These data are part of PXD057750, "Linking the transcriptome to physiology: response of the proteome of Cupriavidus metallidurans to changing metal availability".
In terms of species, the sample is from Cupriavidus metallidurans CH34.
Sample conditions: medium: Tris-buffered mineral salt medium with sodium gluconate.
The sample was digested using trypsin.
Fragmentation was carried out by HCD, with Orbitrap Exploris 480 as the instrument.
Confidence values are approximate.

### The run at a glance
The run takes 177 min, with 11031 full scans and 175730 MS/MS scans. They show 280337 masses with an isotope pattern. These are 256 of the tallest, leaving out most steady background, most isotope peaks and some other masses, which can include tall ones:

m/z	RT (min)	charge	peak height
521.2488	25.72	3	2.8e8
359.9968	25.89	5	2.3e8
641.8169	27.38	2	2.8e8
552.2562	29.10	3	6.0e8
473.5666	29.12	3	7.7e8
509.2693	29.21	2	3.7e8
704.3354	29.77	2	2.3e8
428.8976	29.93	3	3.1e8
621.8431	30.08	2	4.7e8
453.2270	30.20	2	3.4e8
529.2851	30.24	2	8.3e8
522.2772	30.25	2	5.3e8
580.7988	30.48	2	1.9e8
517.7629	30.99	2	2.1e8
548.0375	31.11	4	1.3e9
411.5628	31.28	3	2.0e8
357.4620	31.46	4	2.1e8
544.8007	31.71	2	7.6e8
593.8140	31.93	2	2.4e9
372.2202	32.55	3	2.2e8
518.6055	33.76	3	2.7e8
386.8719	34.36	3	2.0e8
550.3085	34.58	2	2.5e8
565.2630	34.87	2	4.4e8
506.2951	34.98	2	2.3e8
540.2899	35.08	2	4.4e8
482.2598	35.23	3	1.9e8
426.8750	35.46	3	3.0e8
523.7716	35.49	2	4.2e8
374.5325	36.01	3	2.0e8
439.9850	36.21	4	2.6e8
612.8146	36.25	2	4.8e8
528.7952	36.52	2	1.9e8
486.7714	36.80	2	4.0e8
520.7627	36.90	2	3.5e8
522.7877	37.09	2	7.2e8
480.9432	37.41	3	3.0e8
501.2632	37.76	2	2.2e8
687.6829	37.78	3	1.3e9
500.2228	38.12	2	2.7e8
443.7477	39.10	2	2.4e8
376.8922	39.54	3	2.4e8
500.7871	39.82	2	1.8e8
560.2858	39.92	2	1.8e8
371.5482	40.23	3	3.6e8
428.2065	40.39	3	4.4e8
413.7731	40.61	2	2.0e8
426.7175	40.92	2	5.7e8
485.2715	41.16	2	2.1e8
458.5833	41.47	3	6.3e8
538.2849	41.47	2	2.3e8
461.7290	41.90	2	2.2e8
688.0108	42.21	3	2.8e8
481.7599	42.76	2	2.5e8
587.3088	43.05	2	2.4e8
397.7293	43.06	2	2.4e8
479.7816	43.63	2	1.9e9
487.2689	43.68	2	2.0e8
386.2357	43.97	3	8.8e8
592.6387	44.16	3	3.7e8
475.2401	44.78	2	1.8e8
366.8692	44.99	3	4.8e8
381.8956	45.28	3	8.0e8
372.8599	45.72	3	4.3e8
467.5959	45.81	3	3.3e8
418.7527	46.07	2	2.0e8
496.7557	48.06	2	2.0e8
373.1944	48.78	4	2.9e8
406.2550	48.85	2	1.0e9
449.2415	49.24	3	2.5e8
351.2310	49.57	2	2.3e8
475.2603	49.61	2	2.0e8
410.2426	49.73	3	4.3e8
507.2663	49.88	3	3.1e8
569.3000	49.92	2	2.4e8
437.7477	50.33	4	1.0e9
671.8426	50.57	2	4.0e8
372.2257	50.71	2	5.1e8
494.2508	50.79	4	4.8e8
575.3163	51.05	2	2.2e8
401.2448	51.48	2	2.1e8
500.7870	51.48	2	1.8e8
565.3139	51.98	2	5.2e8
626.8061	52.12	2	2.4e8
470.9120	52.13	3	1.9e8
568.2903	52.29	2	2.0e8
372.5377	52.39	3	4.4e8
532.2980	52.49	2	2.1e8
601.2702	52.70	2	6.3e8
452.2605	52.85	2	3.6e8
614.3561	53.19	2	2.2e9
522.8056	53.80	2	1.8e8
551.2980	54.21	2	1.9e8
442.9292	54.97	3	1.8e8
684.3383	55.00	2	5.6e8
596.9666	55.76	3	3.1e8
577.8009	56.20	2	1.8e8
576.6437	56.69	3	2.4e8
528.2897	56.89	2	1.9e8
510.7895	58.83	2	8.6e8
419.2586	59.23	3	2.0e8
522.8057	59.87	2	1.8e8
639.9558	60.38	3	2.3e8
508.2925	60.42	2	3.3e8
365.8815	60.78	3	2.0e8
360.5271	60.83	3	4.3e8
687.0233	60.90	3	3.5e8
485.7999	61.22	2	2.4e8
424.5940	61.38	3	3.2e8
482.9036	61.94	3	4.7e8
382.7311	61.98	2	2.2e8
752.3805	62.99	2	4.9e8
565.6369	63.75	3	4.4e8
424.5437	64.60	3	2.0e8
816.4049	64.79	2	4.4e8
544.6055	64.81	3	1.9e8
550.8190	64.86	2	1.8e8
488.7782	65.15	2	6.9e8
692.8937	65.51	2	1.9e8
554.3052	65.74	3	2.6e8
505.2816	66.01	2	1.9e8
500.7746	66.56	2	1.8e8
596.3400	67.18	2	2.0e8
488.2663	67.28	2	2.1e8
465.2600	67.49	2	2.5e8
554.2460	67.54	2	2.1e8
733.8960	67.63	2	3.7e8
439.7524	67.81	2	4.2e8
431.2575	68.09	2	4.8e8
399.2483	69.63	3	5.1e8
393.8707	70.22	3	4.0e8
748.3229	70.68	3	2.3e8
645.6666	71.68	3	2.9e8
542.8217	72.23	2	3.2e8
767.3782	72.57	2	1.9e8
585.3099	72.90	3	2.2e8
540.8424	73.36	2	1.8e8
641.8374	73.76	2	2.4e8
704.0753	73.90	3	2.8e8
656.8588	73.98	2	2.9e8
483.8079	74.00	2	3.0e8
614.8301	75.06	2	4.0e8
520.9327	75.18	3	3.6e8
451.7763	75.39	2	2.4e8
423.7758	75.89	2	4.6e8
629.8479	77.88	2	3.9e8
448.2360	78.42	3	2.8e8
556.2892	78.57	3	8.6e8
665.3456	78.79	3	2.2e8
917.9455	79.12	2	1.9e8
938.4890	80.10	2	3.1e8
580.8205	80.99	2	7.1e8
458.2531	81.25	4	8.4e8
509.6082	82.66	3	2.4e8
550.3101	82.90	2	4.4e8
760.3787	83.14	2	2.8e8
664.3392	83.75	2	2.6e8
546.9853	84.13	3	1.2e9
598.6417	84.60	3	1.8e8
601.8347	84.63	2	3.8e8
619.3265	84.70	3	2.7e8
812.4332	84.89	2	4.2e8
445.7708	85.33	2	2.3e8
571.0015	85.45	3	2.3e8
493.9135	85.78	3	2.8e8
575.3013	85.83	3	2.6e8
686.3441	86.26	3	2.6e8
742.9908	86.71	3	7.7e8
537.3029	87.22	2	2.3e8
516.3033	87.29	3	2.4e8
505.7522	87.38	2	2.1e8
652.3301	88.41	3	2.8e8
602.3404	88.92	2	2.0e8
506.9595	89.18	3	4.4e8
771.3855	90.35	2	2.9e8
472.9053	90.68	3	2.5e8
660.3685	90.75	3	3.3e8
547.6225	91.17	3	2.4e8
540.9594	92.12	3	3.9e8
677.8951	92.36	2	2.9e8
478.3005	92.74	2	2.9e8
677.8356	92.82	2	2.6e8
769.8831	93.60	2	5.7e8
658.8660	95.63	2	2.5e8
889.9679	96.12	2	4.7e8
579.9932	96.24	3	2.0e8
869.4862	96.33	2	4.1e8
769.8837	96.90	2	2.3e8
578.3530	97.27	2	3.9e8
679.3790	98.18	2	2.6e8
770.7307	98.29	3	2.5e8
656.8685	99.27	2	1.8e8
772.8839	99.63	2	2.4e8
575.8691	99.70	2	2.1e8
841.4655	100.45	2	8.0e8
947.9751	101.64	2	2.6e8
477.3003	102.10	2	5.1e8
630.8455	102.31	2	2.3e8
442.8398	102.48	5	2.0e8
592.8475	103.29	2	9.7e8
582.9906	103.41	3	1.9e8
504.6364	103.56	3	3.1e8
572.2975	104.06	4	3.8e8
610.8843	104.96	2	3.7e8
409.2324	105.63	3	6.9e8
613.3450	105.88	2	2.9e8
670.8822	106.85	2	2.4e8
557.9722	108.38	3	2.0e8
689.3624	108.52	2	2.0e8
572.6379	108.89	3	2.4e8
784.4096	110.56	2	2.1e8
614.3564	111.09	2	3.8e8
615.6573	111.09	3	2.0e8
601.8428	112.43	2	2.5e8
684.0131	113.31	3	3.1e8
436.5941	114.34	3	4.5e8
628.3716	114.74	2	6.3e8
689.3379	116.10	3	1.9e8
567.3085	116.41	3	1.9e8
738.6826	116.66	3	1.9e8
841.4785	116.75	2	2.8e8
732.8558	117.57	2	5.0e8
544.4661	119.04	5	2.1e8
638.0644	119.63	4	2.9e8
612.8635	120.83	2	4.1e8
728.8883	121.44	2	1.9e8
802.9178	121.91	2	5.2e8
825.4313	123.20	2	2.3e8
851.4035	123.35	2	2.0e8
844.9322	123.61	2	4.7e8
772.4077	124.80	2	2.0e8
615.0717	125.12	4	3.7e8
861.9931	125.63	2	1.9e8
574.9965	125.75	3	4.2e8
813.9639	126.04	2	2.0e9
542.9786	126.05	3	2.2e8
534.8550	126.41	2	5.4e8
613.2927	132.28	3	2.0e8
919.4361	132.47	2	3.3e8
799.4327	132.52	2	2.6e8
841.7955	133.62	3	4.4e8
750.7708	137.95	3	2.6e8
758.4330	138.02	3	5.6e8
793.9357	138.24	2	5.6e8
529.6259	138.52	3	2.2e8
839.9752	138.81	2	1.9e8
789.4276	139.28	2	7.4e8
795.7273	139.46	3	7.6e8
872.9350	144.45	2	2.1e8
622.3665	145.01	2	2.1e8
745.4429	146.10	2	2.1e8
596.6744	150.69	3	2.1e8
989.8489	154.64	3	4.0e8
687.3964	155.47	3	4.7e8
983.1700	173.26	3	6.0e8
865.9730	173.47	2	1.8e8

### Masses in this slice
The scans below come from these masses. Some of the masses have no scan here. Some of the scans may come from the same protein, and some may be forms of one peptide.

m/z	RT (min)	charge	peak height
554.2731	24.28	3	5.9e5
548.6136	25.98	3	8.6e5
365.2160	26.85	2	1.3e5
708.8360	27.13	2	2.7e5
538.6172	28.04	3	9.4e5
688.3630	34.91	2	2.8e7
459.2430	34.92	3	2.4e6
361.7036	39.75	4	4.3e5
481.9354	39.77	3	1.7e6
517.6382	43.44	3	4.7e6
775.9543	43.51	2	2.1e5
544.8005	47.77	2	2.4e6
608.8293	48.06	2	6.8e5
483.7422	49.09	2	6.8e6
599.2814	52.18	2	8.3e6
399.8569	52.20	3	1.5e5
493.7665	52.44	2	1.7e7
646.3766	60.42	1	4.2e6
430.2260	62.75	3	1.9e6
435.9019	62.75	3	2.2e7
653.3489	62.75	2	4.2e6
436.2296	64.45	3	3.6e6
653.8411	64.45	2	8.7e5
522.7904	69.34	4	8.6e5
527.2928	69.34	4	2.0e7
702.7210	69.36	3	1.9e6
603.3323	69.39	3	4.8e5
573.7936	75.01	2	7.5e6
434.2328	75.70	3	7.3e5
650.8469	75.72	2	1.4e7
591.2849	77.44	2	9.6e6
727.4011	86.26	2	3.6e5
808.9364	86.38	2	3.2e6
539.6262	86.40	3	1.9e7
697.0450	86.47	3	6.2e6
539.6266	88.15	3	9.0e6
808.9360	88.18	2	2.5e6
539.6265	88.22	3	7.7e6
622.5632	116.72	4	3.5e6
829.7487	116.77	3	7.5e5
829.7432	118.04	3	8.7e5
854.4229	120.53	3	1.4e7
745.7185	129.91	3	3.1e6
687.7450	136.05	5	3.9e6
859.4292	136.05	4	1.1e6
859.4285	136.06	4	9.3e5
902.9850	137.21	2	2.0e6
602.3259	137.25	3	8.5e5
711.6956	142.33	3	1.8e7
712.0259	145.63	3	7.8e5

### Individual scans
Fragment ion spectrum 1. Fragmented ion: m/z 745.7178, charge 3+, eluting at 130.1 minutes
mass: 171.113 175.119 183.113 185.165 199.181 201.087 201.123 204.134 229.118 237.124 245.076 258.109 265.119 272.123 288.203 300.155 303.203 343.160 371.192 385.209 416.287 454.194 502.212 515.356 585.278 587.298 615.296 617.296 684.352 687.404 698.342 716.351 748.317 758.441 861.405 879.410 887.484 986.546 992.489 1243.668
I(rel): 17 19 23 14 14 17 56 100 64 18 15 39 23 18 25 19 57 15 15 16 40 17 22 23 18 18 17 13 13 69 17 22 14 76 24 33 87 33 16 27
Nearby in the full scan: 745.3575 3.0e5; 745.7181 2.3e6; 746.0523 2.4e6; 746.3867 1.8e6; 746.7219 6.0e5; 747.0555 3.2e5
Call: LDESGITYIGAEVEAGDVLVGK (very strong, 99%)
Source protein: DNA-directed RNA polymerase subunit beta (rpoB, Q1LI20)
What each peak is:
  171.113 GI internal
  201.087 AE internal
  201.123 a2
  204.134 y2
  229.118 b2
  237.124 TY-CO internal
  245.076 DE internal
  258.109 GAE internal
  265.119 TY internal
  272.123 GDV internal
  300.155 AEV internal
  303.203 y3
  343.160 AGDV internal
  371.192 IGAE internal
  385.209 GDVL internal
  416.287 y4
  502.212 b5
  515.356 y5
  615.296 b6
  687.404 y7
  698.342 b7-H2O
  716.351 b7
  758.441 y8
  861.405 b8-H2O
  879.410 b8
  887.484 y9
  986.546 y10
  992.489 b9
  1243.668 y13

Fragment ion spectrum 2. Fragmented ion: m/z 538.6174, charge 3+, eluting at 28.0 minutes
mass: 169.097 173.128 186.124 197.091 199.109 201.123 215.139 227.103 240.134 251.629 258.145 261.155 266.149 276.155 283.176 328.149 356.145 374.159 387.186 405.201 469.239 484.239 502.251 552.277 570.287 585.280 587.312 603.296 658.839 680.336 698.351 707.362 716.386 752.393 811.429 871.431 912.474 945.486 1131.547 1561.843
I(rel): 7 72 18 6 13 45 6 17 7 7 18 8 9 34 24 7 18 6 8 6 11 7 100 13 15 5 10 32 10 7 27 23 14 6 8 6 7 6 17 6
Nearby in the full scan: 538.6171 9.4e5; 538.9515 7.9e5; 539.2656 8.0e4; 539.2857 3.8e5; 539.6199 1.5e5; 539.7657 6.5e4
Call: VTPK(+57.02)GETQLTPEEK (moderate, 75%)
Source protein: DNA-directed RNA polymerase subunit beta (rpoB, Q1LI20), if the peptide is right
What each peak is:
  173.128 a2
  199.109 TP internal
  201.123 b2
  215.139 LT internal
  227.103 PE internal
  251.629 y4^2+
  258.145 y2-H2O
  276.155 y2
  283.176 PK(+57.02) internal
  328.149 TPE internal
  356.145 PEE internal
  387.186 y3-H2O
  405.201 y3
  469.239 PK(+57.02)GE internal
  484.239 y4-H2O
  502.251 y4
  570.287 PK(+57.02)GET internal
  585.280 y5-H2O
  603.296 y5
  658.839 y11^2+
  698.351 y12-H2O^2+
  707.362 y12^2+
  716.386 y6
  752.393 b7-H2O
  945.486 y8
  1131.547 y10

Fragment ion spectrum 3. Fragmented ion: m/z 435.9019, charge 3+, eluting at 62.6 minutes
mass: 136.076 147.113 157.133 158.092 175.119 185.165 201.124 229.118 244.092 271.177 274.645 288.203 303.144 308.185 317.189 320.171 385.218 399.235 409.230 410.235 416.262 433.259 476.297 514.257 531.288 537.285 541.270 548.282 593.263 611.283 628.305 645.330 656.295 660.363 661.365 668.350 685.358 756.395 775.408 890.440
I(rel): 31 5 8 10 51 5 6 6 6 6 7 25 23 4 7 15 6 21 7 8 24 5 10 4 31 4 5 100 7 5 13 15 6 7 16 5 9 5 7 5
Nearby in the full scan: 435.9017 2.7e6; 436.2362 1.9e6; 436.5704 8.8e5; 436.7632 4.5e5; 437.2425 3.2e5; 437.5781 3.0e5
Call: YRLDLNDQLR (very strong, 99%)
Source protein: DNA-directed RNA polymerase subunit beta (rpoB, Q1LI20)
What each peak is:
  136.076 Imm-Y
  158.092 y1-NH3
  175.119 y1
  201.124 LD-CO internal
  229.118 LD internal
  244.092 DQ internal
  271.177 y2-NH3
  274.645 b4^2+
  288.203 y2
  303.144 b2-NH3
  320.171 b2
  385.218 RLD internal
  399.235 y3-NH3
  416.262 y3
  433.259 b3
  514.257 y4-NH3
  531.288 y4
  548.282 b4
  628.305 y5-NH3
  645.330 y5
  661.365 b5
  775.408 b6
  890.440 b7

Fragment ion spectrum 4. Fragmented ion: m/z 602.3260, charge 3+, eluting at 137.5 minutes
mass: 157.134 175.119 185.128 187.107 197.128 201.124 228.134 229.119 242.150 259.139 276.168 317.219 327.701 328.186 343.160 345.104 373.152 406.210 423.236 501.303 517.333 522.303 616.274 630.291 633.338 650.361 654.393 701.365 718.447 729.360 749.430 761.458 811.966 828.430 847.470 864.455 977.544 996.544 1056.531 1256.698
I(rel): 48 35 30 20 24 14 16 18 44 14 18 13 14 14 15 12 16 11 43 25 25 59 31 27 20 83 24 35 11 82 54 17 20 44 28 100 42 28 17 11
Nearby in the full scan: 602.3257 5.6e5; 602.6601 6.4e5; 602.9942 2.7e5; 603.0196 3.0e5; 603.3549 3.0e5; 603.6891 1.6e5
Call: VPSGMSGIVIDVQVFTR (very strong, 99%)
Source protein: DNA-directed RNA polymerase subunit beta (rpoB, Q1LI20)
What each peak is:
  175.119 y1
  197.128 b2
  201.124 ID-CO internal
  228.134 VQ internal
  229.119 ID internal
  259.139 y2-NH3
  276.168 y2
  328.186 VID internal
  343.160 DVQ internal
  373.152 PSGM internal
  406.210 y3-NH3
  423.236 y3
  522.303 y4
  616.274 b7
  633.338 y5-NH3
  650.361 y5
  701.365 a8
  729.360 b8
  749.430 y6
  828.430 b9
  864.455 y7
  977.544 y8
  1056.531 b11

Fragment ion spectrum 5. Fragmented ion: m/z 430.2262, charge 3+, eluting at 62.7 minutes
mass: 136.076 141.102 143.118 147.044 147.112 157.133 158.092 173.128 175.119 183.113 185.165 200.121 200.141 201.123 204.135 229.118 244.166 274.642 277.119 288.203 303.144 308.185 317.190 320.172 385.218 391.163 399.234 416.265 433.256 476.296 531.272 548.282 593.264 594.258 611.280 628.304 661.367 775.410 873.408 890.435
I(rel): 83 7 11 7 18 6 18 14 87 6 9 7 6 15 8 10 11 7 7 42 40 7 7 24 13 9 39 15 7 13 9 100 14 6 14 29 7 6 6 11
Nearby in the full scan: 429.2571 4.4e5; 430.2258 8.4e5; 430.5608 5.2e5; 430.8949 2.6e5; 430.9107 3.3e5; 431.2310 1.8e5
Relative to scan 3, this peptide measures about 17.03 Da lighter. Shared peaks include that scan's b3, b4, b4^2+, b5, b6, b7, y1 and y2. Moved by the same mass: that scan's y3 to 399.234, y5 to 628.304.
Call: YRLDLNDQ(-17.03)LR (weak, 55%); YRLDLN(-17.03)DQLR (very weak, 15%)
Positional isomers that this scan does not fully resolve.
Source protein: DNA-directed RNA polymerase subunit beta (rpoB, Q1LI20), if the peptide is right
What each peak is for the leading candidate:
  136.076 Imm-Y
  158.092 y1-NH3
  175.119 y1
  200.121 y3^2+
  201.123 LD-CO internal
  229.118 LD internal
  274.642 b4^2+
  288.203 y2
  303.144 b2-NH3
  320.172 b2
  385.218 RLD internal
  399.234 y3
  433.256 b3
  548.282 b4
  611.280 y5-NH3
  628.304 y5
  661.367 b5
  775.410 b6
  873.408 b7-NH3
  890.435 b7

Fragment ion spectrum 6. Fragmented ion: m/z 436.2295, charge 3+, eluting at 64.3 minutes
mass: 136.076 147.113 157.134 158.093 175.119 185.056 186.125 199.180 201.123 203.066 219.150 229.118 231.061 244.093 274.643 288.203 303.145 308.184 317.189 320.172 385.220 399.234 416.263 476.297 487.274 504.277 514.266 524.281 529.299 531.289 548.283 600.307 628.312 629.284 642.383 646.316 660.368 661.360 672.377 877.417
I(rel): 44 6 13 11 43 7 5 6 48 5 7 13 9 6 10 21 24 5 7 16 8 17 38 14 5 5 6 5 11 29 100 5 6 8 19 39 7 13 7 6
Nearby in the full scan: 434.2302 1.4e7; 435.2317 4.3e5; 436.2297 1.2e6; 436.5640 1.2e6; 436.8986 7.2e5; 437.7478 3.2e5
Compared with scan 3, this peptide measures about 0.98 Da heavier. The peaks in common include scan 3's b2, b4, b4^2+, b5, y1, y2, y3 and y4. Shifted by that mass: that scan's y5 to 646.316.
Call: YRLDLN(+0.98)DQLR (very strong, 99%)
Source protein: DNA-directed RNA polymerase subunit beta (rpoB, Q1LI20)
What each peak is:
  136.076 Imm-Y
  158.093 y1-NH3
  175.119 y1
  201.123 LD-CO internal
  203.066 N(+0.98)D-CO internal
  229.118 LD internal
  231.061 N(+0.98)D internal
  244.093 DQ internal
  274.643 b4^2+
  288.203 y2
  303.145 b2-NH3
  320.172 b2
  385.220 RLD internal
  399.234 y3-NH3
  416.263 y3
  514.266 y4-NH3
  531.289 y4
  548.283 b4
  628.312 y5-H2O
  629.284 y5-NH3
  646.316 y5
  661.360 b5

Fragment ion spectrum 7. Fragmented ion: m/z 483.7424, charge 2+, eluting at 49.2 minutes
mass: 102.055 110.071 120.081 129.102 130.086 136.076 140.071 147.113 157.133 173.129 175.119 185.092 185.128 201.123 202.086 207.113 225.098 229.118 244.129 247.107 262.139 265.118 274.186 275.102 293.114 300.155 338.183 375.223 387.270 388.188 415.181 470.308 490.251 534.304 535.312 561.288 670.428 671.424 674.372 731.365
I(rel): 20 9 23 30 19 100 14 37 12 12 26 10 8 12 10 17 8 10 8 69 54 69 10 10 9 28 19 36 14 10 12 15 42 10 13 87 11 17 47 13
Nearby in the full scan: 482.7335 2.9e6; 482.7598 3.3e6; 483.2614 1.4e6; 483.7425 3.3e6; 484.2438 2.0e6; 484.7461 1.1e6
Call: EYLADLDK (very strong, 99%)
Source protein: DNA-directed RNA polymerase subunit beta (rpoB, Q1LI20)
What each peak is:
  102.055 a1
  129.102 y1-H2O
  130.086 y1-NH3
  136.076 Imm-Y
  147.113 y1
  157.133 LA-CO internal
  185.128 LA internal
  201.123 DL-CO internal
  229.118 DL internal
  244.129 y2-H2O
  262.139 y2
  265.118 a2
  275.102 b2-H2O
  293.114 b2
  300.155 LAD internal
  375.223 y3
  388.188 b3-H2O
  415.181 ADLD internal
  490.251 y4
  561.288 y5
  674.372 y6

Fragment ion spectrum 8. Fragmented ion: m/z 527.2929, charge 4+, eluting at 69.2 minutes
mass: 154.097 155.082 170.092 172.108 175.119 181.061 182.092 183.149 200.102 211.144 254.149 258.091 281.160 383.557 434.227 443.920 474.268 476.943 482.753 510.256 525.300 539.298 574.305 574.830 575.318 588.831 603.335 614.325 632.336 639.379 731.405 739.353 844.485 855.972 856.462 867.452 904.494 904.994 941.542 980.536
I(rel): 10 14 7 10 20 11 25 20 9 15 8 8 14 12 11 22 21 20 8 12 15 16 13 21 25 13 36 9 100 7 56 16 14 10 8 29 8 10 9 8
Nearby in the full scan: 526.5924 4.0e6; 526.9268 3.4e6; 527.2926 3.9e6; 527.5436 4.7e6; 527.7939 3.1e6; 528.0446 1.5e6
Call: QAVPC(+57.02)LRPDKPLVGTGIER (very strong, 99%)
Source protein: DNA-directed RNA polymerase subunit beta (rpoB, Q1LI20)
What each peak is:
  172.108 a2
  175.119 y1
  182.092 b2-H2O
  183.149 PL-CO internal
  200.102 b2
  211.144 PL internal
  258.091 PC(+57.02) internal
  281.160 b3-H2O
  474.268 y4
  510.256 b9-H2O^2+
  525.300 PLVGTG internal
  574.305 b10-H2O^2+
  575.318 y5
  603.335 y16^3+
  614.325 y6-H2O
  632.336 y6
  731.405 y7
  739.353 PC(+57.02)LRPD internal
  844.485 y8
  855.972 y15^2+
  904.494 y16^2+
  904.994 y16^2+ isotope
  941.542 y9
  980.536 y18-H2O^2+

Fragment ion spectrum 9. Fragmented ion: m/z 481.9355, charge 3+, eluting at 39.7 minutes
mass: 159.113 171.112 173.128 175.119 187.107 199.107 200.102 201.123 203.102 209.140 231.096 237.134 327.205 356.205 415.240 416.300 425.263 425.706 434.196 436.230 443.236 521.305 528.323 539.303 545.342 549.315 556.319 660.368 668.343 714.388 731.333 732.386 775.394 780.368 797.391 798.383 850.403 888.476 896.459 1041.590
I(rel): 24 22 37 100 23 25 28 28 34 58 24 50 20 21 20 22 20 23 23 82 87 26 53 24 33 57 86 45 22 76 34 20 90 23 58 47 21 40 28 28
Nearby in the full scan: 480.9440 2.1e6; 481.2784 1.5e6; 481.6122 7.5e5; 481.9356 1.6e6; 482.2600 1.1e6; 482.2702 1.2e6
Call: RAQSIIDDELKR (very strong, 99%)
Source protein: DNA-directed RNA polymerase subunit beta (rpoB, Q1LI20)
What each peak is:
  173.128 SI-CO internal
  175.119 y1
  200.102 AQ internal
  201.123 SI internal
  356.205 b3
  415.240 a4
  416.300 y3
  436.230 y7-NH3^2+
  443.236 b4
  528.323 y4-NH3
  545.342 y4
  556.319 b5
  660.368 y5
  775.394 y6
  888.476 y7
Another precursor seems to contribute: HVAQLVEENHLR (3+, m/z 482.26): b2 237.134, y3 425.263, y4 539.303, b5 549.315, y5 668.343, y6 797.391, y7 896.459

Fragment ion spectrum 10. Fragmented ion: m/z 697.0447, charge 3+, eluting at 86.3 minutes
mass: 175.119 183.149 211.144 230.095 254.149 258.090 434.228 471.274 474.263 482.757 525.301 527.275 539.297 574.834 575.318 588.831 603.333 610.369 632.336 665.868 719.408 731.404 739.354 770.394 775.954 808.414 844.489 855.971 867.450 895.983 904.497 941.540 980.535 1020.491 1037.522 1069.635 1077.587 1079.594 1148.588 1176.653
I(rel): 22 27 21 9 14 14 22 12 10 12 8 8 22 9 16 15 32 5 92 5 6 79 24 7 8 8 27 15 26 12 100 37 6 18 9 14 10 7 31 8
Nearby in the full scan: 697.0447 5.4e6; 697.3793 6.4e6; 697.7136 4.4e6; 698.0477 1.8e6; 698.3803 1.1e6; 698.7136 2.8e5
Compared with scan 8, this peptide measures about 17.03 Da lighter. Shared peaks include scan 8's y5, y6, y7, y8, y9, y15^2+, y16^2+ and y16^3+.
Call: (-17.03)-QAVPC(+57.02)LRPDKPLVGTGIER (very strong, 99%)
Source protein: DNA-directed RNA polymerase subunit beta (rpoB, Q1LI20)
What each peak is:
  175.119 y1
  183.149 PL-CO internal
  211.144 PL internal
  230.095 PC(+57.02)-CO internal
  254.149 a3
  258.090 PC(+57.02) internal
  471.274 y9^2+
  474.263 y4
  525.301 PLVGTG internal
  527.275 PC(+57.02)LR internal
  575.318 y5
  603.333 y16^3+
  632.336 y6
  719.408 y13^2+
  731.404 y7
  739.354 PC(+57.02)LRPD internal
  775.954 y14^2+
  808.414 b7
  844.489 y8
  855.971 y15^2+
  895.983 y16-NH3^2+
  904.497 y16^2+
  941.540 y9
  980.535 y18-H2O^2+
  1020.491 b9
  1069.635 y10
  1148.588 b10

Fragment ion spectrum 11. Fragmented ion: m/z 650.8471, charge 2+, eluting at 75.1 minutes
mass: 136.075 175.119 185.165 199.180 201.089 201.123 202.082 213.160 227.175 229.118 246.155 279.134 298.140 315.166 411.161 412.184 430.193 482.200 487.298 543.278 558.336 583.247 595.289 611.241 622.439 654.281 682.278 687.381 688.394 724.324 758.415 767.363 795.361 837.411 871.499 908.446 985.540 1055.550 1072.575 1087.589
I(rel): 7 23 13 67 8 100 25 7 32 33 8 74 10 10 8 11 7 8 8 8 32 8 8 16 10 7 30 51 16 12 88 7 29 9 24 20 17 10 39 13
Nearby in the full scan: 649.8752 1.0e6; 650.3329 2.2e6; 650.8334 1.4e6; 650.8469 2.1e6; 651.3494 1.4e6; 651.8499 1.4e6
Call: DISNLAEAQLAR (very strong, 99%)
Source protein: DNA-directed RNA polymerase subunit beta (rpoB, Q1LI20)
What each peak is:
  175.119 y1
  201.089 AE internal
  201.123 a2
  202.082 SN internal
  229.118 b2
  246.155 y2
  298.140 b3-H2O
  315.166 ISN internal
  412.184 b4-H2O
  430.193 b4
  487.298 y4
  543.278 b5
  558.336 y5
  687.381 y6
  758.415 y7
  871.499 y8
  985.540 y9
  1072.575 y10

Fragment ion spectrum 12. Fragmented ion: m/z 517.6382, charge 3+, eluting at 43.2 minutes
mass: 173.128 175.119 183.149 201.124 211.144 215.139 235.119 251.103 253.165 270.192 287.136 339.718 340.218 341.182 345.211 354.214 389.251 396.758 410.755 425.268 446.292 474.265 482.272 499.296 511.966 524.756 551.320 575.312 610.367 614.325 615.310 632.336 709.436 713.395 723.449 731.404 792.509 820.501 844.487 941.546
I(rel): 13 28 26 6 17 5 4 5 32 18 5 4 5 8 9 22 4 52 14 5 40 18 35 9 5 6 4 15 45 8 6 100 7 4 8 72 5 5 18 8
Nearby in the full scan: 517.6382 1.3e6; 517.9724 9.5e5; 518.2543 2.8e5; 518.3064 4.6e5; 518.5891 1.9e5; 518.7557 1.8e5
Compared with scan 8, the neutral mass is about 555.25 Da lighter. Recurring here: that scan's y1, y4, y5, y6, y7, y8 and y9.
Call: LRPDKPLVGTGIER (very strong, 99%)
Source protein: DNA-directed RNA polymerase subunit beta (rpoB, Q1LI20)
What each peak is:
  175.119 y1
  183.149 PL-CO internal
  211.144 PL internal
  253.165 b2-NH3
  270.192 b2
  287.136 y2-NH3
  341.182 PDK internal
  345.211 b6-H2O^2+
  354.214 b6^2+
  410.755 b7^2+
  474.265 y4
  482.272 b4
  511.966 precursor-NH3^3+
  551.320 PDKPL internal
  575.312 y5
  610.367 b5
  614.325 y6-H2O
  615.310 y6-NH3
  632.336 y6
  713.395 y7-H2O
  731.404 y7
  792.509 a7
  820.501 b7
  844.487 y8
  941.546 y9

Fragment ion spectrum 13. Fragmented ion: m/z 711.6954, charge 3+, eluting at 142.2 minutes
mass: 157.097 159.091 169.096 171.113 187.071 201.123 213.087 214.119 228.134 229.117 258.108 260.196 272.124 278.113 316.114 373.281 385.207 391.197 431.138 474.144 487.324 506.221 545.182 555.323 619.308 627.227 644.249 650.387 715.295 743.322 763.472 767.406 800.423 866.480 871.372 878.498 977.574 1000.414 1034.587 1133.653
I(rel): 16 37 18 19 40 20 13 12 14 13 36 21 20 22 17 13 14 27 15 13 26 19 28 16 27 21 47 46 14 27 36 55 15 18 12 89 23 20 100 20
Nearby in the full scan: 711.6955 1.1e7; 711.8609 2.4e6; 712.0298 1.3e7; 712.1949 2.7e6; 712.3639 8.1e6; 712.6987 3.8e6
Call: VNDDEAVAGEVGVDIYNLIK (very strong, 99%)
Source protein: DNA-directed RNA polymerase subunit beta (rpoB, Q1LI20)
What each peak is:
  157.097 VG internal
  171.113 AV internal
  187.071 GE internal
  201.123 EV-CO internal
  214.119 b2
  228.134 NL internal
  229.117 EV internal
  258.108 AGE internal
  260.196 y2
  272.124 GVD internal
  278.113 YN internal
  316.114 DEA internal
  373.281 y3
  385.207 EVGV internal
  391.197 IYN internal
  431.138 DDEA internal
  474.144 NDDE internal
  487.324 y4
  506.221 DIYN internal
  627.227 b6-NH3
  644.249 b6
  650.387 y5
  743.322 b7
  763.472 y6
  871.372 b9
  878.498 y7
  977.574 y8
  1000.414 b10
  1034.587 y9
  1133.653 y10

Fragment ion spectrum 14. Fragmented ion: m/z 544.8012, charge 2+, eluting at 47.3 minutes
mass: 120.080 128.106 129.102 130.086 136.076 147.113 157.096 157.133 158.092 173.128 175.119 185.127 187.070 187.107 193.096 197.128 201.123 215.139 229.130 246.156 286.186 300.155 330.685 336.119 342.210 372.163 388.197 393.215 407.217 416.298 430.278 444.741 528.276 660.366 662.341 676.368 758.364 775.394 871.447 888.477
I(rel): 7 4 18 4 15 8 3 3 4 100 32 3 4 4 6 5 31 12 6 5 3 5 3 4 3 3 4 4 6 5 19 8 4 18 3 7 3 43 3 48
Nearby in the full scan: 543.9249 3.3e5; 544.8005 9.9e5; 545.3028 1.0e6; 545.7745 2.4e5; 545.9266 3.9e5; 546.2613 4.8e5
Relative to scan 9, the neutral mass is about 355.20 Da lighter. The peaks in common include scan 9's y1, y3, y5, y6 and y7. Shifted by that mass: that scan's b5 to 201.123 (b2 here).
Call: SIIDDELKR (very strong, 99%)
Source protein: DNA-directed RNA polymerase subunit beta (rpoB, Q1LI20)
What each peak is:
  158.092 y1-NH3
  173.128 a2
  175.119 y1
  201.123 b2
  286.186 y2-NH3
  330.685 y5^2+
  388.197 y6^2+
  416.298 y3
  444.741 y7^2+
  660.366 y5
  758.364 y6-NH3
  775.394 y6
  871.447 y7-NH3
  888.477 y7

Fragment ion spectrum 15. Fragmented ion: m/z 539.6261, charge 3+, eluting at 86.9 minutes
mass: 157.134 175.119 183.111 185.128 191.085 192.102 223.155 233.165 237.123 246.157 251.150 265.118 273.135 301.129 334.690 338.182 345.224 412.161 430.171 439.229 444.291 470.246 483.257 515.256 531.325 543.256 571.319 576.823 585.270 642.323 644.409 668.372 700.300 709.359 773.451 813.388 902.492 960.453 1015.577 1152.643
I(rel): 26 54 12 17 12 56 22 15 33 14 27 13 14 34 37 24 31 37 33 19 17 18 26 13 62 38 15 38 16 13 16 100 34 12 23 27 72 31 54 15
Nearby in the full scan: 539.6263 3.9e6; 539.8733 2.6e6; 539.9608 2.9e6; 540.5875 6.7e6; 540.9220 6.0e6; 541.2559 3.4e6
Call: YTSIHIEELSVVAR (very strong, 99%)
Source protein: DNA-directed RNA polymerase subunit beta (rpoB, Q1LI20)
What each peak is:
  175.119 y1
  223.155 IH-CO internal
  237.123 a2
  246.157 y2
  251.150 IH internal
  265.118 b2
  338.182 SIH internal
  345.224 y3
  439.229 TSIH internal
  444.291 y4
  531.325 y5
  576.823 y10^2+
  644.409 y6
  668.372 y12-NH3^2+
  773.451 y7
  902.492 y8
  1015.577 y9
  1152.643 y10
Another precursor seems to contribute: IASMEQFLDDASHR (3+, m/z 540.59): b2 185.128, y4 470.246, y5 585.270, y6 700.300, y7 813.388, y8 960.453

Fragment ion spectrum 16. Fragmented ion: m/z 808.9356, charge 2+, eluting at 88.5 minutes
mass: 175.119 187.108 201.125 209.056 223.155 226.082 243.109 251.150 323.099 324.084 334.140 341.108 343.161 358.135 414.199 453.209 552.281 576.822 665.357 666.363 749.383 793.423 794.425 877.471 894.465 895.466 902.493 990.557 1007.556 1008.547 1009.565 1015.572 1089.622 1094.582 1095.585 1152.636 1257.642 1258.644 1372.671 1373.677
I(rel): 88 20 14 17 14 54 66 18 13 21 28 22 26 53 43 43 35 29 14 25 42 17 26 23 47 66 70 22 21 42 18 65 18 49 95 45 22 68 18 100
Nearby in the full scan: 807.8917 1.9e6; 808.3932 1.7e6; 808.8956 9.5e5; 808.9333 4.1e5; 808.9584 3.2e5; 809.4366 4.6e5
Same neutral mass as scan 15, in a different charge state, but 2 min later. Shared peaks include that scan's y1, y8, y9, y10 and y10^2+.
Call: YTSIHIEELSVVAR (strong, 90%)
Source protein: DNA-directed RNA polymerase subunit beta (rpoB, Q1LI20)
What each peak is:
  175.119 y1
  334.140 b3-H2O
  576.822 y10^2+
  902.493 y8
  1015.572 y9
  1152.636 y10
Another precursor seems to contribute: NQDYSLTQIVYDR (2+, m/z 807.89): b2 243.109, b3 358.135, y3 453.209, y4 552.281, y5 665.357, y6 793.423, y7 894.465, y8 1007.556, y9 1094.582, y10 1257.642, y11 1372.671

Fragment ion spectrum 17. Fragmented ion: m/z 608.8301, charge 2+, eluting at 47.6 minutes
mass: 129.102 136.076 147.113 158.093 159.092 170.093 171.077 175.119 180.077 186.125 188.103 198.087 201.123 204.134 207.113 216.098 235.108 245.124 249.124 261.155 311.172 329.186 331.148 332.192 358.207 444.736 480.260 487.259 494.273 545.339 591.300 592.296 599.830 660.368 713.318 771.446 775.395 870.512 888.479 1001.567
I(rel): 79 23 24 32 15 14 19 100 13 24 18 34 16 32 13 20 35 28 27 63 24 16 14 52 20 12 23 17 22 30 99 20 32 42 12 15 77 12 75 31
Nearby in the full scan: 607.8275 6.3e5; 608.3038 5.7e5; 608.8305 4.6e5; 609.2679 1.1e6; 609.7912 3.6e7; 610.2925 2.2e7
Against scan 14, the neutral mass is about 128.06 Da heavier. Recurring here: that scan's y1, y5, y6 and y7. Shifted by that mass: that scan's b2 to 329.186 (b3 here).
Call: QSIIDDELKR (very strong, 99%)
Source protein: DNA-directed RNA polymerase subunit beta (rpoB, Q1LI20)
What each peak is:
  158.093 y1-NH3
  175.119 y1
  188.103 a2
  198.087 b2-H2O
  201.123 SI internal
  216.098 b2
  311.172 b3-H2O
  329.186 b3
  545.339 y4
  599.830 precursor-H2O^2+
  660.368 y5
  775.395 y6
  888.479 y7
  1001.567 y8

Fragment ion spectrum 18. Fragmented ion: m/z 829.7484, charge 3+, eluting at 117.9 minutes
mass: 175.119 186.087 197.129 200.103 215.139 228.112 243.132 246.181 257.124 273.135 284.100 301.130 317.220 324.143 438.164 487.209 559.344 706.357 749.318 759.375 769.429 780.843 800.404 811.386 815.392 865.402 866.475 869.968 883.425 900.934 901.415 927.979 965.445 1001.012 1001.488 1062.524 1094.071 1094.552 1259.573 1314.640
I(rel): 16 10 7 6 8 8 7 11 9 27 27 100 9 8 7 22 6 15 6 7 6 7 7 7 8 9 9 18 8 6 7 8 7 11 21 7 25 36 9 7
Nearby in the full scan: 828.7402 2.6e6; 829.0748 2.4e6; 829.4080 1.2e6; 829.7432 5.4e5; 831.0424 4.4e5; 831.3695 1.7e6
Call: YHWFDIRPADEEVAAQLEAVK (strong, 90%)
Source protein: DNA-directed RNA polymerase subunit beta (rpoB, Q1LI20)
What each peak is:
  200.103 AQ internal
  215.139 LE-CO internal
  243.132 LE internal
  246.181 y2
  273.135 a2
  301.130 b2
  317.220 y3
  324.143 HW internal
  487.209 b3
  559.344 y5
  865.402 b14^2+
  869.968 y16^2+
  900.934 b15^2+
  1001.012 y18^2+
  1094.071 y19^2+

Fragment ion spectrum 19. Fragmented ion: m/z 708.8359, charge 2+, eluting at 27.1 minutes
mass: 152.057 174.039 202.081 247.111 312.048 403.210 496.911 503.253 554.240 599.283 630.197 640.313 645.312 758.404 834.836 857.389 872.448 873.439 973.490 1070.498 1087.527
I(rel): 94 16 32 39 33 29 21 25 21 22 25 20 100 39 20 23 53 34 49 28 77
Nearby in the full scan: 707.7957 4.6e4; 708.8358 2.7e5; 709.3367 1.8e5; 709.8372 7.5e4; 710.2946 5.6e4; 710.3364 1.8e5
Call: SNQNTNINQRPM (very strong, 99%)
Source protein: DNA-directed RNA polymerase subunit beta (rpoB, Q1LI20)
What each peak is:
  202.081 b2
  247.111 y2
  403.210 y3
  599.283 y10-H2O^2+
  645.312 y5
  758.404 y6
  872.448 y7
  973.490 y8
  1070.498 y9-NH3
  1087.527 y9

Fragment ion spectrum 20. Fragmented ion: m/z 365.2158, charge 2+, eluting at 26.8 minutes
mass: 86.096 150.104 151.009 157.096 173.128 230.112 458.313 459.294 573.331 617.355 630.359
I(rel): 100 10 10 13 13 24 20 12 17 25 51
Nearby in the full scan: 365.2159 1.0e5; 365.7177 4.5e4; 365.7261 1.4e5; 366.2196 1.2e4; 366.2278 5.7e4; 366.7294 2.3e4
Call: VGDIVAR (moderate, 75%)
Source protein: DNA-directed RNA polymerase subunit beta (rpoB, Q1LI20), if the peptide is right
What each peak is:
  86.096 Imm-L/I
  157.096 b2
  458.313 y4
  573.331 y5
  630.359 y6

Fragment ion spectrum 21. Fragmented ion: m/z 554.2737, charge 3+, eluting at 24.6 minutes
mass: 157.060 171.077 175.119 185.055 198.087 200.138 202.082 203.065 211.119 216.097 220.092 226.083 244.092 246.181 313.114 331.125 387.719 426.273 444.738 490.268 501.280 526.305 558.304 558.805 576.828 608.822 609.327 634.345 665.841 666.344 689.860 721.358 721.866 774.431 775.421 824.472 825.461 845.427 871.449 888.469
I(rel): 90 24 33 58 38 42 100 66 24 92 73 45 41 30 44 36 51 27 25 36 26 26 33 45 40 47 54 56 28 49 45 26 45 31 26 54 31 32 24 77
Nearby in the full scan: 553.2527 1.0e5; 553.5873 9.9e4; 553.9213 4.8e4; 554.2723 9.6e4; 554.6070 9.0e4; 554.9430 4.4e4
Call: SNQN(+0.98)TNINQRPM(+15.99)VK (weak, 45%); SN(+0.98)QNTNINQRPM(+15.99)VK (very weak, 30%); SNQ(+0.98)NTNINQRPM(+15.99)VK (very weak, 20%)
Positional isomers that this scan does not fully resolve.
Source protein: DNA-directed RNA polymerase subunit beta (rpoB, Q1LI20)
What each peak is for the leading candidate:
  185.055 b2-NH3
  202.082 b2
  246.181 y2
  313.114 b3-NH3
  331.125 N(+0.98)TN internal
  387.719 y6^2+
  426.273 y4-CH4SO
  444.738 y7^2+
  490.268 y4
  501.280 y8^2+
  526.305 y9-CH4SO^2+
  558.304 y9^2+
  558.805 y9^2+ isotope
  576.828 y10-CH4SO^2+
  608.822 y10^2+
  609.327 y10^2+ isotope
  634.345 y11-CH4SO^2+
  666.344 y11^2+
  721.358 y12-H2O^2+
  774.431 y6
  824.472 y7-CH4SO
  871.449 y7-NH3
  888.469 y7

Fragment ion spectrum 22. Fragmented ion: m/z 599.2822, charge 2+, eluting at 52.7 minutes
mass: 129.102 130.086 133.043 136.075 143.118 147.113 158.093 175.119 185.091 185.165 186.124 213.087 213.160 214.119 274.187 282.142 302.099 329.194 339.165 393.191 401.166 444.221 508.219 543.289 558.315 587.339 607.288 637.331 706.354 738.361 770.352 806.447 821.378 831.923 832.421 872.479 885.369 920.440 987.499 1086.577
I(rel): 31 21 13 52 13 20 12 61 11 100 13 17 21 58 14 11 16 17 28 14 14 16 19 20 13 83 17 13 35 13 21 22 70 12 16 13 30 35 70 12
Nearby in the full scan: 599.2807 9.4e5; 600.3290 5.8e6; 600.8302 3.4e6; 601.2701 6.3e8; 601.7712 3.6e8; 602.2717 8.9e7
Call: GGVVDYVDAM(+15.99)R (very strong, 99%)
Source protein: DNA-directed RNA polymerase subunit beta (rpoB, Q1LI20)
What each peak is:
  136.075 Imm-Y
  158.093 y1-NH3
  175.119 y1
  186.124 a3
  214.119 b3
  329.194 y3-CH4SO
  393.191 y3
  444.221 y4-CH4SO
  508.219 y4
  543.289 y5-CH4SO
  607.288 y5
  706.354 y6-CH4SO
  770.352 y6
  821.378 y7-CH4SO

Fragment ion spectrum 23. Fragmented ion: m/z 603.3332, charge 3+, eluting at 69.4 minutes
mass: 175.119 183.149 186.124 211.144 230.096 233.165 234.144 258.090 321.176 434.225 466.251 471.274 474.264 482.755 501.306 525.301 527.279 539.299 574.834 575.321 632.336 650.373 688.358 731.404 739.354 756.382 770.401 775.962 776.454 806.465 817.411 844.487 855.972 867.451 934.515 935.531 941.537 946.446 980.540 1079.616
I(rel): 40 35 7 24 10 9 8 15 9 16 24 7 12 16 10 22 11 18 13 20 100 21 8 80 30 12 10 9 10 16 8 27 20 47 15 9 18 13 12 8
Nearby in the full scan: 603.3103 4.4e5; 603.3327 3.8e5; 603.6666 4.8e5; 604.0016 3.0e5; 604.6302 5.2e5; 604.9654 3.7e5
Compared with scan 12, the neutral mass is about 257.09 Da heavier. Recurring here: that scan's y1, y4, y5, y6, y7, y8 and y9. Moved by the same mass, divided by the ion's charge: that scan's b2 to 527.279 (b4 here), b4 to 739.354 (b6 here), b5 to 867.451 (b7 here), b6^2+ to 482.755 (b8^2+ here), b7^2+ to 539.299 (b9^2+ here).
Call: PC(+57.02)LRPDKPLVGTGIER (very strong, 99%)
Source protein: DNA-directed RNA polymerase subunit beta (rpoB, Q1LI20)
What each peak is:
  175.119 y1
  183.149 PL-CO internal
  211.144 PL internal
  230.096 a2
  258.090 b2
  434.225 b7^2+
  471.274 y9^2+
  474.264 y4
  482.755 b8^2+
  525.301 PLVGTG internal
  527.279 b4
  539.299 b9^2+
  575.321 y5
  632.336 y6
  731.404 y7
  739.354 b6
  775.962 y14^2+
  844.487 y8
  855.972 y15^2+
  867.451 b7
  941.537 y9

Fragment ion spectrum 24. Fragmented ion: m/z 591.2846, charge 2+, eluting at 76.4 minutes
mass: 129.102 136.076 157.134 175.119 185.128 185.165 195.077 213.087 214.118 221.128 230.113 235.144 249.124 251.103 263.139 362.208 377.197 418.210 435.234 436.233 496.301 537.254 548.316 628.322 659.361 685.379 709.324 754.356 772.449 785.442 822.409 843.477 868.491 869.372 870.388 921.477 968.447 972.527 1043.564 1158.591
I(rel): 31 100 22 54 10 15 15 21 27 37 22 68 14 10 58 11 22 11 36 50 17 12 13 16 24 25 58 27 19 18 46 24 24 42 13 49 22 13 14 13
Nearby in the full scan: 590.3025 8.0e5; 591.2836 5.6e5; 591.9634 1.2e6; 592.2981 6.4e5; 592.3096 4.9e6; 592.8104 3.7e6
Against scan 22, this peptide measures about 16.00 Da lighter. Shared peaks include that scan's b3 and y1. Shifted by that mass: that scan's y3 to 377.197, y6 to 754.356.
Call: GGVVDYVDAMR (very strong, 99%)
Source protein: DNA-directed RNA polymerase subunit beta (rpoB, Q1LI20)
What each peak is:
  136.076 Imm-Y
  175.119 y1
  214.118 b3
  377.197 y3
  754.356 y6
  869.372 y7
  968.447 y8
Another precursor seems to contribute: TQTSTPDAEALYHALR (3+, m/z 591.96): b2 230.113, y4 496.301, y5 659.361, y6 772.449, y7 843.477, y8 972.527, y9 1043.564, y10 1158.591

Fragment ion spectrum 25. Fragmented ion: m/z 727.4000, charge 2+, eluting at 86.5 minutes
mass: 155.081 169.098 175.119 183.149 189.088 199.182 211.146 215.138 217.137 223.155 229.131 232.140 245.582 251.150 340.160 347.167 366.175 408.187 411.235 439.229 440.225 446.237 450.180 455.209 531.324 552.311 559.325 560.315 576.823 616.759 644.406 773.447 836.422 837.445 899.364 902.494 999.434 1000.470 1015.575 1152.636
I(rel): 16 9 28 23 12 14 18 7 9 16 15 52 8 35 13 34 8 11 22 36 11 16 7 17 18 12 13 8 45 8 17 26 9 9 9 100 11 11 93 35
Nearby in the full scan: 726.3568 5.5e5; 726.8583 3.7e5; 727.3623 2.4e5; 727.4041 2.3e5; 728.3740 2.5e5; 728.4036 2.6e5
Against scan 15, this peptide measures about 163.07 Da lighter. Recurring here: that scan's y1, y5, y6, y7, y8, y9, y10 and y10^2+.
Call: TSIHIEELSVVAR (strong, 90%)
Source protein: DNA-directed RNA polymerase subunit beta (rpoB, Q1LI20)
What each peak is:
  175.119 y1
  189.088 b2
  223.155 IH-CO internal
  229.131 y2-NH3
  251.150 IH internal
  411.235 a4
  439.229 b4
  531.324 y5
  552.311 b5
  576.823 y10^2+
  644.406 y6
  773.447 y7
  902.494 y8
  1015.575 y9
  1152.636 y10

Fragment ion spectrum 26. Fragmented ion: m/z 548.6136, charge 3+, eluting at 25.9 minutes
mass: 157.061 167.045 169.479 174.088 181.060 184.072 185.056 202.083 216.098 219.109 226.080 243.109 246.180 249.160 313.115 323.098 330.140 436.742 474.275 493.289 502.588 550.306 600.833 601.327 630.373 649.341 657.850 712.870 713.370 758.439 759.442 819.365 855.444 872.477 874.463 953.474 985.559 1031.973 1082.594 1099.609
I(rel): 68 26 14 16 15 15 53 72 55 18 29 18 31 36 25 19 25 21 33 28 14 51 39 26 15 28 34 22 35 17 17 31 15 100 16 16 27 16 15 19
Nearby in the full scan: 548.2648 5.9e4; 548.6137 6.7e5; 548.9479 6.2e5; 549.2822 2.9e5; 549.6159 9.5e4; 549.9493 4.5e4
Relative to scan 19, this peptide measures about 227.16 Da heavier. The peaks in common include that scan's b2. Moved by the same mass: scan 19's y2 to 474.275 (y4 here), y3 to 630.373 (y5 here), y5 to 872.477 (y7 here), y6 to 985.559 (y8 here), y7 to 1099.609 (y9 here).
Call: SNQNTNINQRPMVK (very strong, 99%)
Source protein: DNA-directed RNA polymerase subunit beta (rpoB, Q1LI20)
What each peak is:
  174.088 a2
  184.072 b2-H2O
  185.056 b2-NH3
  202.083 b2
  216.098 NT internal
  243.109 NQ internal
  246.180 y2
  313.115 b3-NH3
  330.140 b3
  436.742 y7^2+
  474.275 y4
  493.289 y8^2+
  550.306 y9^2+
  600.833 y10^2+
  630.373 y5
  649.341 y11-NH3^2+
  657.850 y11^2+
  712.870 y12-H2O^2+
  713.370 y12-NH3^2+
  758.439 y6
  855.444 y7-NH3
  872.477 y7
  985.559 y8
  1082.594 y9-NH3
  1099.609 y9

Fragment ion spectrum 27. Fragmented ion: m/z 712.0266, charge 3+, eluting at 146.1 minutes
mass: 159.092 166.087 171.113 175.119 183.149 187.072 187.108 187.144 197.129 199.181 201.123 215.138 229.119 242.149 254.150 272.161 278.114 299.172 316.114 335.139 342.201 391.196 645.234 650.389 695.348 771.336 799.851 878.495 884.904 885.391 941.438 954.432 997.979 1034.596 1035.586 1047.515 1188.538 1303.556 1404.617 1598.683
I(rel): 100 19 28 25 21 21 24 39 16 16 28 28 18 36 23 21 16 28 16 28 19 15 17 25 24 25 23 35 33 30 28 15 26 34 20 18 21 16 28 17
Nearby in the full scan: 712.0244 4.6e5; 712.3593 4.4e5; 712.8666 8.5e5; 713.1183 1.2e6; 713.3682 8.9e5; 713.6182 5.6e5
Call: VN(+0.98)DDEAVAGEVGVDIYNLIK (weak, 45%); VNDDEAVAGEVGVDIYNLIK with an M+1 precursor (very weak, 5%)
A deamidated peptide is hard to tell from a heavier isotope of the unmodified one.
Source protein: DNA-directed RNA polymerase subunit beta (rpoB, Q1LI20), if the peptide is right
What each peak is for the leading candidate:
  187.108 a2
  187.144 y3^2+
  645.234 b6
  650.389 y5
  878.495 y7
  1034.596 y9

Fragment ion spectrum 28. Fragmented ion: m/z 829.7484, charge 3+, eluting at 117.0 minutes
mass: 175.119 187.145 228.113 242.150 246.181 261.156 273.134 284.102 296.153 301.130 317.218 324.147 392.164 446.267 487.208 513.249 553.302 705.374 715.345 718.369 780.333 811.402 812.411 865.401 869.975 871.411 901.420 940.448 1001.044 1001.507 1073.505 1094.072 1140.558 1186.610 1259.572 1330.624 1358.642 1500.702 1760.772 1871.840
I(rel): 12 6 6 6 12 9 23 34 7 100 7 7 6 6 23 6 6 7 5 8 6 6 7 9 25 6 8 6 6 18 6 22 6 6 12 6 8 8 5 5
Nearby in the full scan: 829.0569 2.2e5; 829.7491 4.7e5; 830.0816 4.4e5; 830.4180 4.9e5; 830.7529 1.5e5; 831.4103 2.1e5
The same precursor as scan 18. The peaks in common include scan 18's b2, b3, b14^2+, y2, y3, y16^2+ and y19^2+.
Call: YHWFDIRPADEEVAAQLEAVK (strong, 90%)
Source protein: DNA-directed RNA polymerase subunit beta (rpoB, Q1LI20)
What each peak is:
  242.150 QL internal
  246.181 y2
  273.134 a2
  296.153 HW-CO internal
  301.130 b2
  317.218 y3
  324.147 HW internal
  446.267 y4
  487.208 b3
  865.401 b14^2+
  869.975 y16^2+
  1094.072 y19^2+

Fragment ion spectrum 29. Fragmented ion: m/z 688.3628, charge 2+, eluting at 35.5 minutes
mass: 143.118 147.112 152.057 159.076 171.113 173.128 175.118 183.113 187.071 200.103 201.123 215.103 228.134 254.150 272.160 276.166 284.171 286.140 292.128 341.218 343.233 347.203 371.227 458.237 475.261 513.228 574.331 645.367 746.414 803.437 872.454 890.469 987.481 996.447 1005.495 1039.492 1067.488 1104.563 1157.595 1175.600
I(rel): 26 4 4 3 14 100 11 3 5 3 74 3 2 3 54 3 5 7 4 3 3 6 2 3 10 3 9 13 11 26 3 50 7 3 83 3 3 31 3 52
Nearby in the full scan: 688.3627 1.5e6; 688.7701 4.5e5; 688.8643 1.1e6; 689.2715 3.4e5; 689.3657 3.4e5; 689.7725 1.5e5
Call: TVAVDSGTAVQATR (very strong, 99%)
Source protein: DNA-directed RNA polymerase subunit beta (rpoB, Q1LI20)
What each peak is:
  143.118 VA-CO internal
  159.076 GT internal
  171.113 VA internal
  173.128 a2
  175.118 y1
  183.113 b2-H2O
  200.103 QA internal
  201.123 b2
  215.103 VD internal
  228.134 VQ internal
  254.150 b3-H2O
  272.160 b3
  276.166 y2
  286.140 AVD internal
  343.233 a4
  347.203 y3
  371.227 b4
  458.237 y4-NH3
  475.261 y4
  574.331 y5
  645.367 y6
  746.414 y7
  803.437 y8
  872.454 y9-H2O
  890.469 y9
  987.481 y10-H2O
  1005.495 y10
  1104.563 y11
  1157.595 y12-H2O
  1175.600 y12

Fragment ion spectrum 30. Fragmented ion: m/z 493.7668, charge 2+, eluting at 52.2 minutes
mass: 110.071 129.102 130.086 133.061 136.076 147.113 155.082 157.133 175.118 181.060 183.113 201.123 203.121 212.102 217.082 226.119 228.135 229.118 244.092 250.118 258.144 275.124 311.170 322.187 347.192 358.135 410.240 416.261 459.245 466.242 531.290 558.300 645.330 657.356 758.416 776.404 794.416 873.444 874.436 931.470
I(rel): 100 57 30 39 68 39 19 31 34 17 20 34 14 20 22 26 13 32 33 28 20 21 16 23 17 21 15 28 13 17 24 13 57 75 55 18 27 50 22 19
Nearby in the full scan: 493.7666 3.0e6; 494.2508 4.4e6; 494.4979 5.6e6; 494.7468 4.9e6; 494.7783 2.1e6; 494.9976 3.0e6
Relative to scan 3, this peptide measures about 319.16 Da lighter. Recurring here: scan 3's y1, y3, y4 and y5. Moved by the same mass: scan 3's b4 to 229.118 (b2 here).
Call: LDLNDQLR (very strong, 99%)
Source protein: DNA-directed RNA polymerase subunit beta (rpoB, Q1LI20)
What each peak is:
  175.118 y1
  201.123 a2
  229.118 b2
  416.261 y3
  531.290 y4
  645.330 y5
  758.416 y6
  873.444 y7
Another precursor seems to contribute: DQNYPGAIAIHHPNVAEK (4+, m/z 494.25): y1 147.113, b2 244.092, y3 347.192, b3 358.135, y6 657.356, y7 794.416, y8 931.470

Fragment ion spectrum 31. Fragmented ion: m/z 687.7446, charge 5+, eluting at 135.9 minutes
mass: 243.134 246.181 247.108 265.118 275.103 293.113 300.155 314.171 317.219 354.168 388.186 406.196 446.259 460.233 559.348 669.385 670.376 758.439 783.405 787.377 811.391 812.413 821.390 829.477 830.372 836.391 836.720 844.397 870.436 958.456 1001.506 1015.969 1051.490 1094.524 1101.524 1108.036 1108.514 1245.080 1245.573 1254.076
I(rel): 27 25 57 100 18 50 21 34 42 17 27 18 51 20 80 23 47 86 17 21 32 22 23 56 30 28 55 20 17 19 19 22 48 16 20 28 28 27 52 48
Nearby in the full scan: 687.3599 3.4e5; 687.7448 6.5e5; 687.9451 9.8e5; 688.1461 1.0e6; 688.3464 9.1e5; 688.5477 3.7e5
Relative to scan 18, the neutral mass is about 947.46 Da heavier. Recurring here: scan 18's y2, y3 and y5.
Call: EYLADLDKYHWFDIRPADEEVAAQLEAVK (strong, 90%)
Source protein: DNA-directed RNA polymerase subunit beta (rpoB, Q1LI20)
What each peak is:
  243.134 LE internal
  246.181 y2
  265.118 a2
  275.103 b2-H2O
  293.113 b2
  300.155 LAD internal
  314.171 LEA internal
  317.219 y3
  388.186 b3-H2O
  406.196 b3
  446.259 y4
  559.348 y5
  669.385 y6-H2O
  670.376 y6-NH3
  758.439 y7
  829.477 y8
  836.391 b20^3+
  836.720 b20^3+ isotope
  1245.080 b20-H2O^2+
  1245.573 b20-NH3^2+
  1254.076 b20^2+

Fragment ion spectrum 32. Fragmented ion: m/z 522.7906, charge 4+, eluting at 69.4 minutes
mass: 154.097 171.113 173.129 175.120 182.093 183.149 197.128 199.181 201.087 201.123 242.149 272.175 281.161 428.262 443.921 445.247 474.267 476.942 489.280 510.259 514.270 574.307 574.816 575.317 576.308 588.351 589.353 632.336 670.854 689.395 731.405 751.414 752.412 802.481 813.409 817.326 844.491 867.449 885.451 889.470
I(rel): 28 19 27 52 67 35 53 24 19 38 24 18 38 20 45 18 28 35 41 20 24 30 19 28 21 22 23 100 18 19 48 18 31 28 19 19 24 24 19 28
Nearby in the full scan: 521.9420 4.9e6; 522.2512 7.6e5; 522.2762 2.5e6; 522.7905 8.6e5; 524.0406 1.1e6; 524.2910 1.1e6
Call: QAVPC(+57.02)LRPD(-18.01)KPLVGTGIER (very weak, 30%)
Source protein: DNA-directed RNA polymerase subunit beta (rpoB, Q1LI20), if the peptide is right
What each peak is:
  175.120 y1
  182.093 b2-H2O
  281.161 b3-H2O
  474.267 y4
  510.259 b9^2+
  574.307 b10^2+
  575.317 y5
  632.336 y6
  731.405 y7
  844.491 y8

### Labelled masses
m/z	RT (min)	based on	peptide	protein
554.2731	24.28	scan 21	SNQN(+0.98)TNINQRPM(+15.99)VK (site uncertain)	rpoB
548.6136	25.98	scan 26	SNQNTNINQRPMVK	rpoB
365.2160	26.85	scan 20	VGDIVAR (uncertain)	rpoB, if the peptide is right
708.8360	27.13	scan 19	SNQNTNINQRPM	rpoB
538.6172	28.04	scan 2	VTPK(+57.02)GETQLTPEEK (uncertain)	rpoB, if the peptide is right
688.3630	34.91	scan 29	TVAVDSGTAVQATR	rpoB
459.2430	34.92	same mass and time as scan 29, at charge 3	TVAVDSGTAVQATR	rpoB
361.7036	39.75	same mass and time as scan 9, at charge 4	RAQSIIDDELKR	rpoB
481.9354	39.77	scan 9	RAQSIIDDELKR	rpoB
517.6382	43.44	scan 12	LRPDKPLVGTGIER	rpoB
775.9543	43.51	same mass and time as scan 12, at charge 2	LRPDKPLVGTGIER	rpoB
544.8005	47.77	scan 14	SIIDDELKR	rpoB
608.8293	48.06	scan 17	QSIIDDELKR	rpoB
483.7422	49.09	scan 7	EYLADLDK	rpoB
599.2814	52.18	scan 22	GGVVDYVDAM(+15.99)R	rpoB
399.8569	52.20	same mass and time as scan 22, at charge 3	GGVVDYVDAM(+15.99)R	rpoB
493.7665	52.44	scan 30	LDLNDQLR	rpoB
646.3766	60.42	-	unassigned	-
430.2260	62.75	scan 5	YRLDLNDQ(-17.03)LR (uncertain)	rpoB, if the peptide is right
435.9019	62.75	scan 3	YRLDLNDQLR	rpoB
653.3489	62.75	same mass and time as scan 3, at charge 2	YRLDLNDQLR	rpoB
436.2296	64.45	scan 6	YRLDLN(+0.98)DQLR	rpoB
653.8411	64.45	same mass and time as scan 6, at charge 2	YRLDLN(+0.98)DQLR	rpoB
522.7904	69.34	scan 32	QAVPC(+57.02)LRPD(-18.01)KPLVGTGIER (only a guess)	rpoB, if the peptide is right
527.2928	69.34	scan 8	QAVPC(+57.02)LRPDKPLVGTGIER	rpoB
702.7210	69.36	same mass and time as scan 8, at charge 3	QAVPC(+57.02)LRPDKPLVGTGIER	rpoB
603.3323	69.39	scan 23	PC(+57.02)LRPDKPLVGTGIER	rpoB
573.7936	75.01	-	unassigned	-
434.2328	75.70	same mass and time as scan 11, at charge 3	DISNLAEAQLAR	rpoB
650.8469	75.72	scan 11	DISNLAEAQLAR	rpoB
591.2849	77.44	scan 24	GGVVDYVDAMR	rpoB
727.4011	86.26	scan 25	TSIHIEELSVVAR	rpoB
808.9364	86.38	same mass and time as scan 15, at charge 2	YTSIHIEELSVVAR	rpoB
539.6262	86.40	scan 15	YTSIHIEELSVVAR	rpoB
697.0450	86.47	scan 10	(-17.03)-QAVPC(+57.02)LRPDKPLVGTGIER	rpoB
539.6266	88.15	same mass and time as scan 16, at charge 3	YTSIHIEELSVVAR	rpoB
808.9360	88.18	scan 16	YTSIHIEELSVVAR	rpoB
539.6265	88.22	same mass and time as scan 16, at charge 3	YTSIHIEELSVVAR	rpoB
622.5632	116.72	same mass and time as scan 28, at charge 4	YHWFDIRPADEEVAAQLEAVK	rpoB
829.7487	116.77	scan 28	YHWFDIRPADEEVAAQLEAVK	rpoB
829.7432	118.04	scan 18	YHWFDIRPADEEVAAQLEAVK	rpoB
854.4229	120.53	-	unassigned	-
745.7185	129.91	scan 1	LDESGITYIGAEVEAGDVLVGK	rpoB
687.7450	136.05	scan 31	EYLADLDKYHWFDIRPADEEVAAQLEAVK	rpoB
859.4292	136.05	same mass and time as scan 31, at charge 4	EYLADLDKYHWFDIRPADEEVAAQLEAVK	rpoB
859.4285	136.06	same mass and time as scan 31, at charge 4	EYLADLDKYHWFDIRPADEEVAAQLEAVK	rpoB
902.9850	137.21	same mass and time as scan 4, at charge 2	VPSGMSGIVIDVQVFTR	rpoB
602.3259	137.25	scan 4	VPSGMSGIVIDVQVFTR	rpoB
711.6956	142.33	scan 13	VNDDEAVAGEVGVDIYNLIK	rpoB
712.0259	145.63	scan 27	VN(+0.98)DDEAVAGEVGVDIYNLIK (only a guess)	rpoB, if the peptide is right

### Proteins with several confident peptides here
- Scans 1, 3, 4, 6, 7, 8, 9, 10, 11, 12, 13, 14, 15, 16, 17, 18, 19, 21, 22, 23, 24, 25, 26, 28, 29, 30 and 31: 21 peptides of DNA-directed RNA polymerase subunit beta (rpoB, Q1LI20). These scans cover residues 694-737, 742-761, 765-778, 834-847, 859-892, 926-942, 950-971 and 1006-1034 of its 1368 residues. Scans 2, 5, 20, 27 and 32 may belong here too.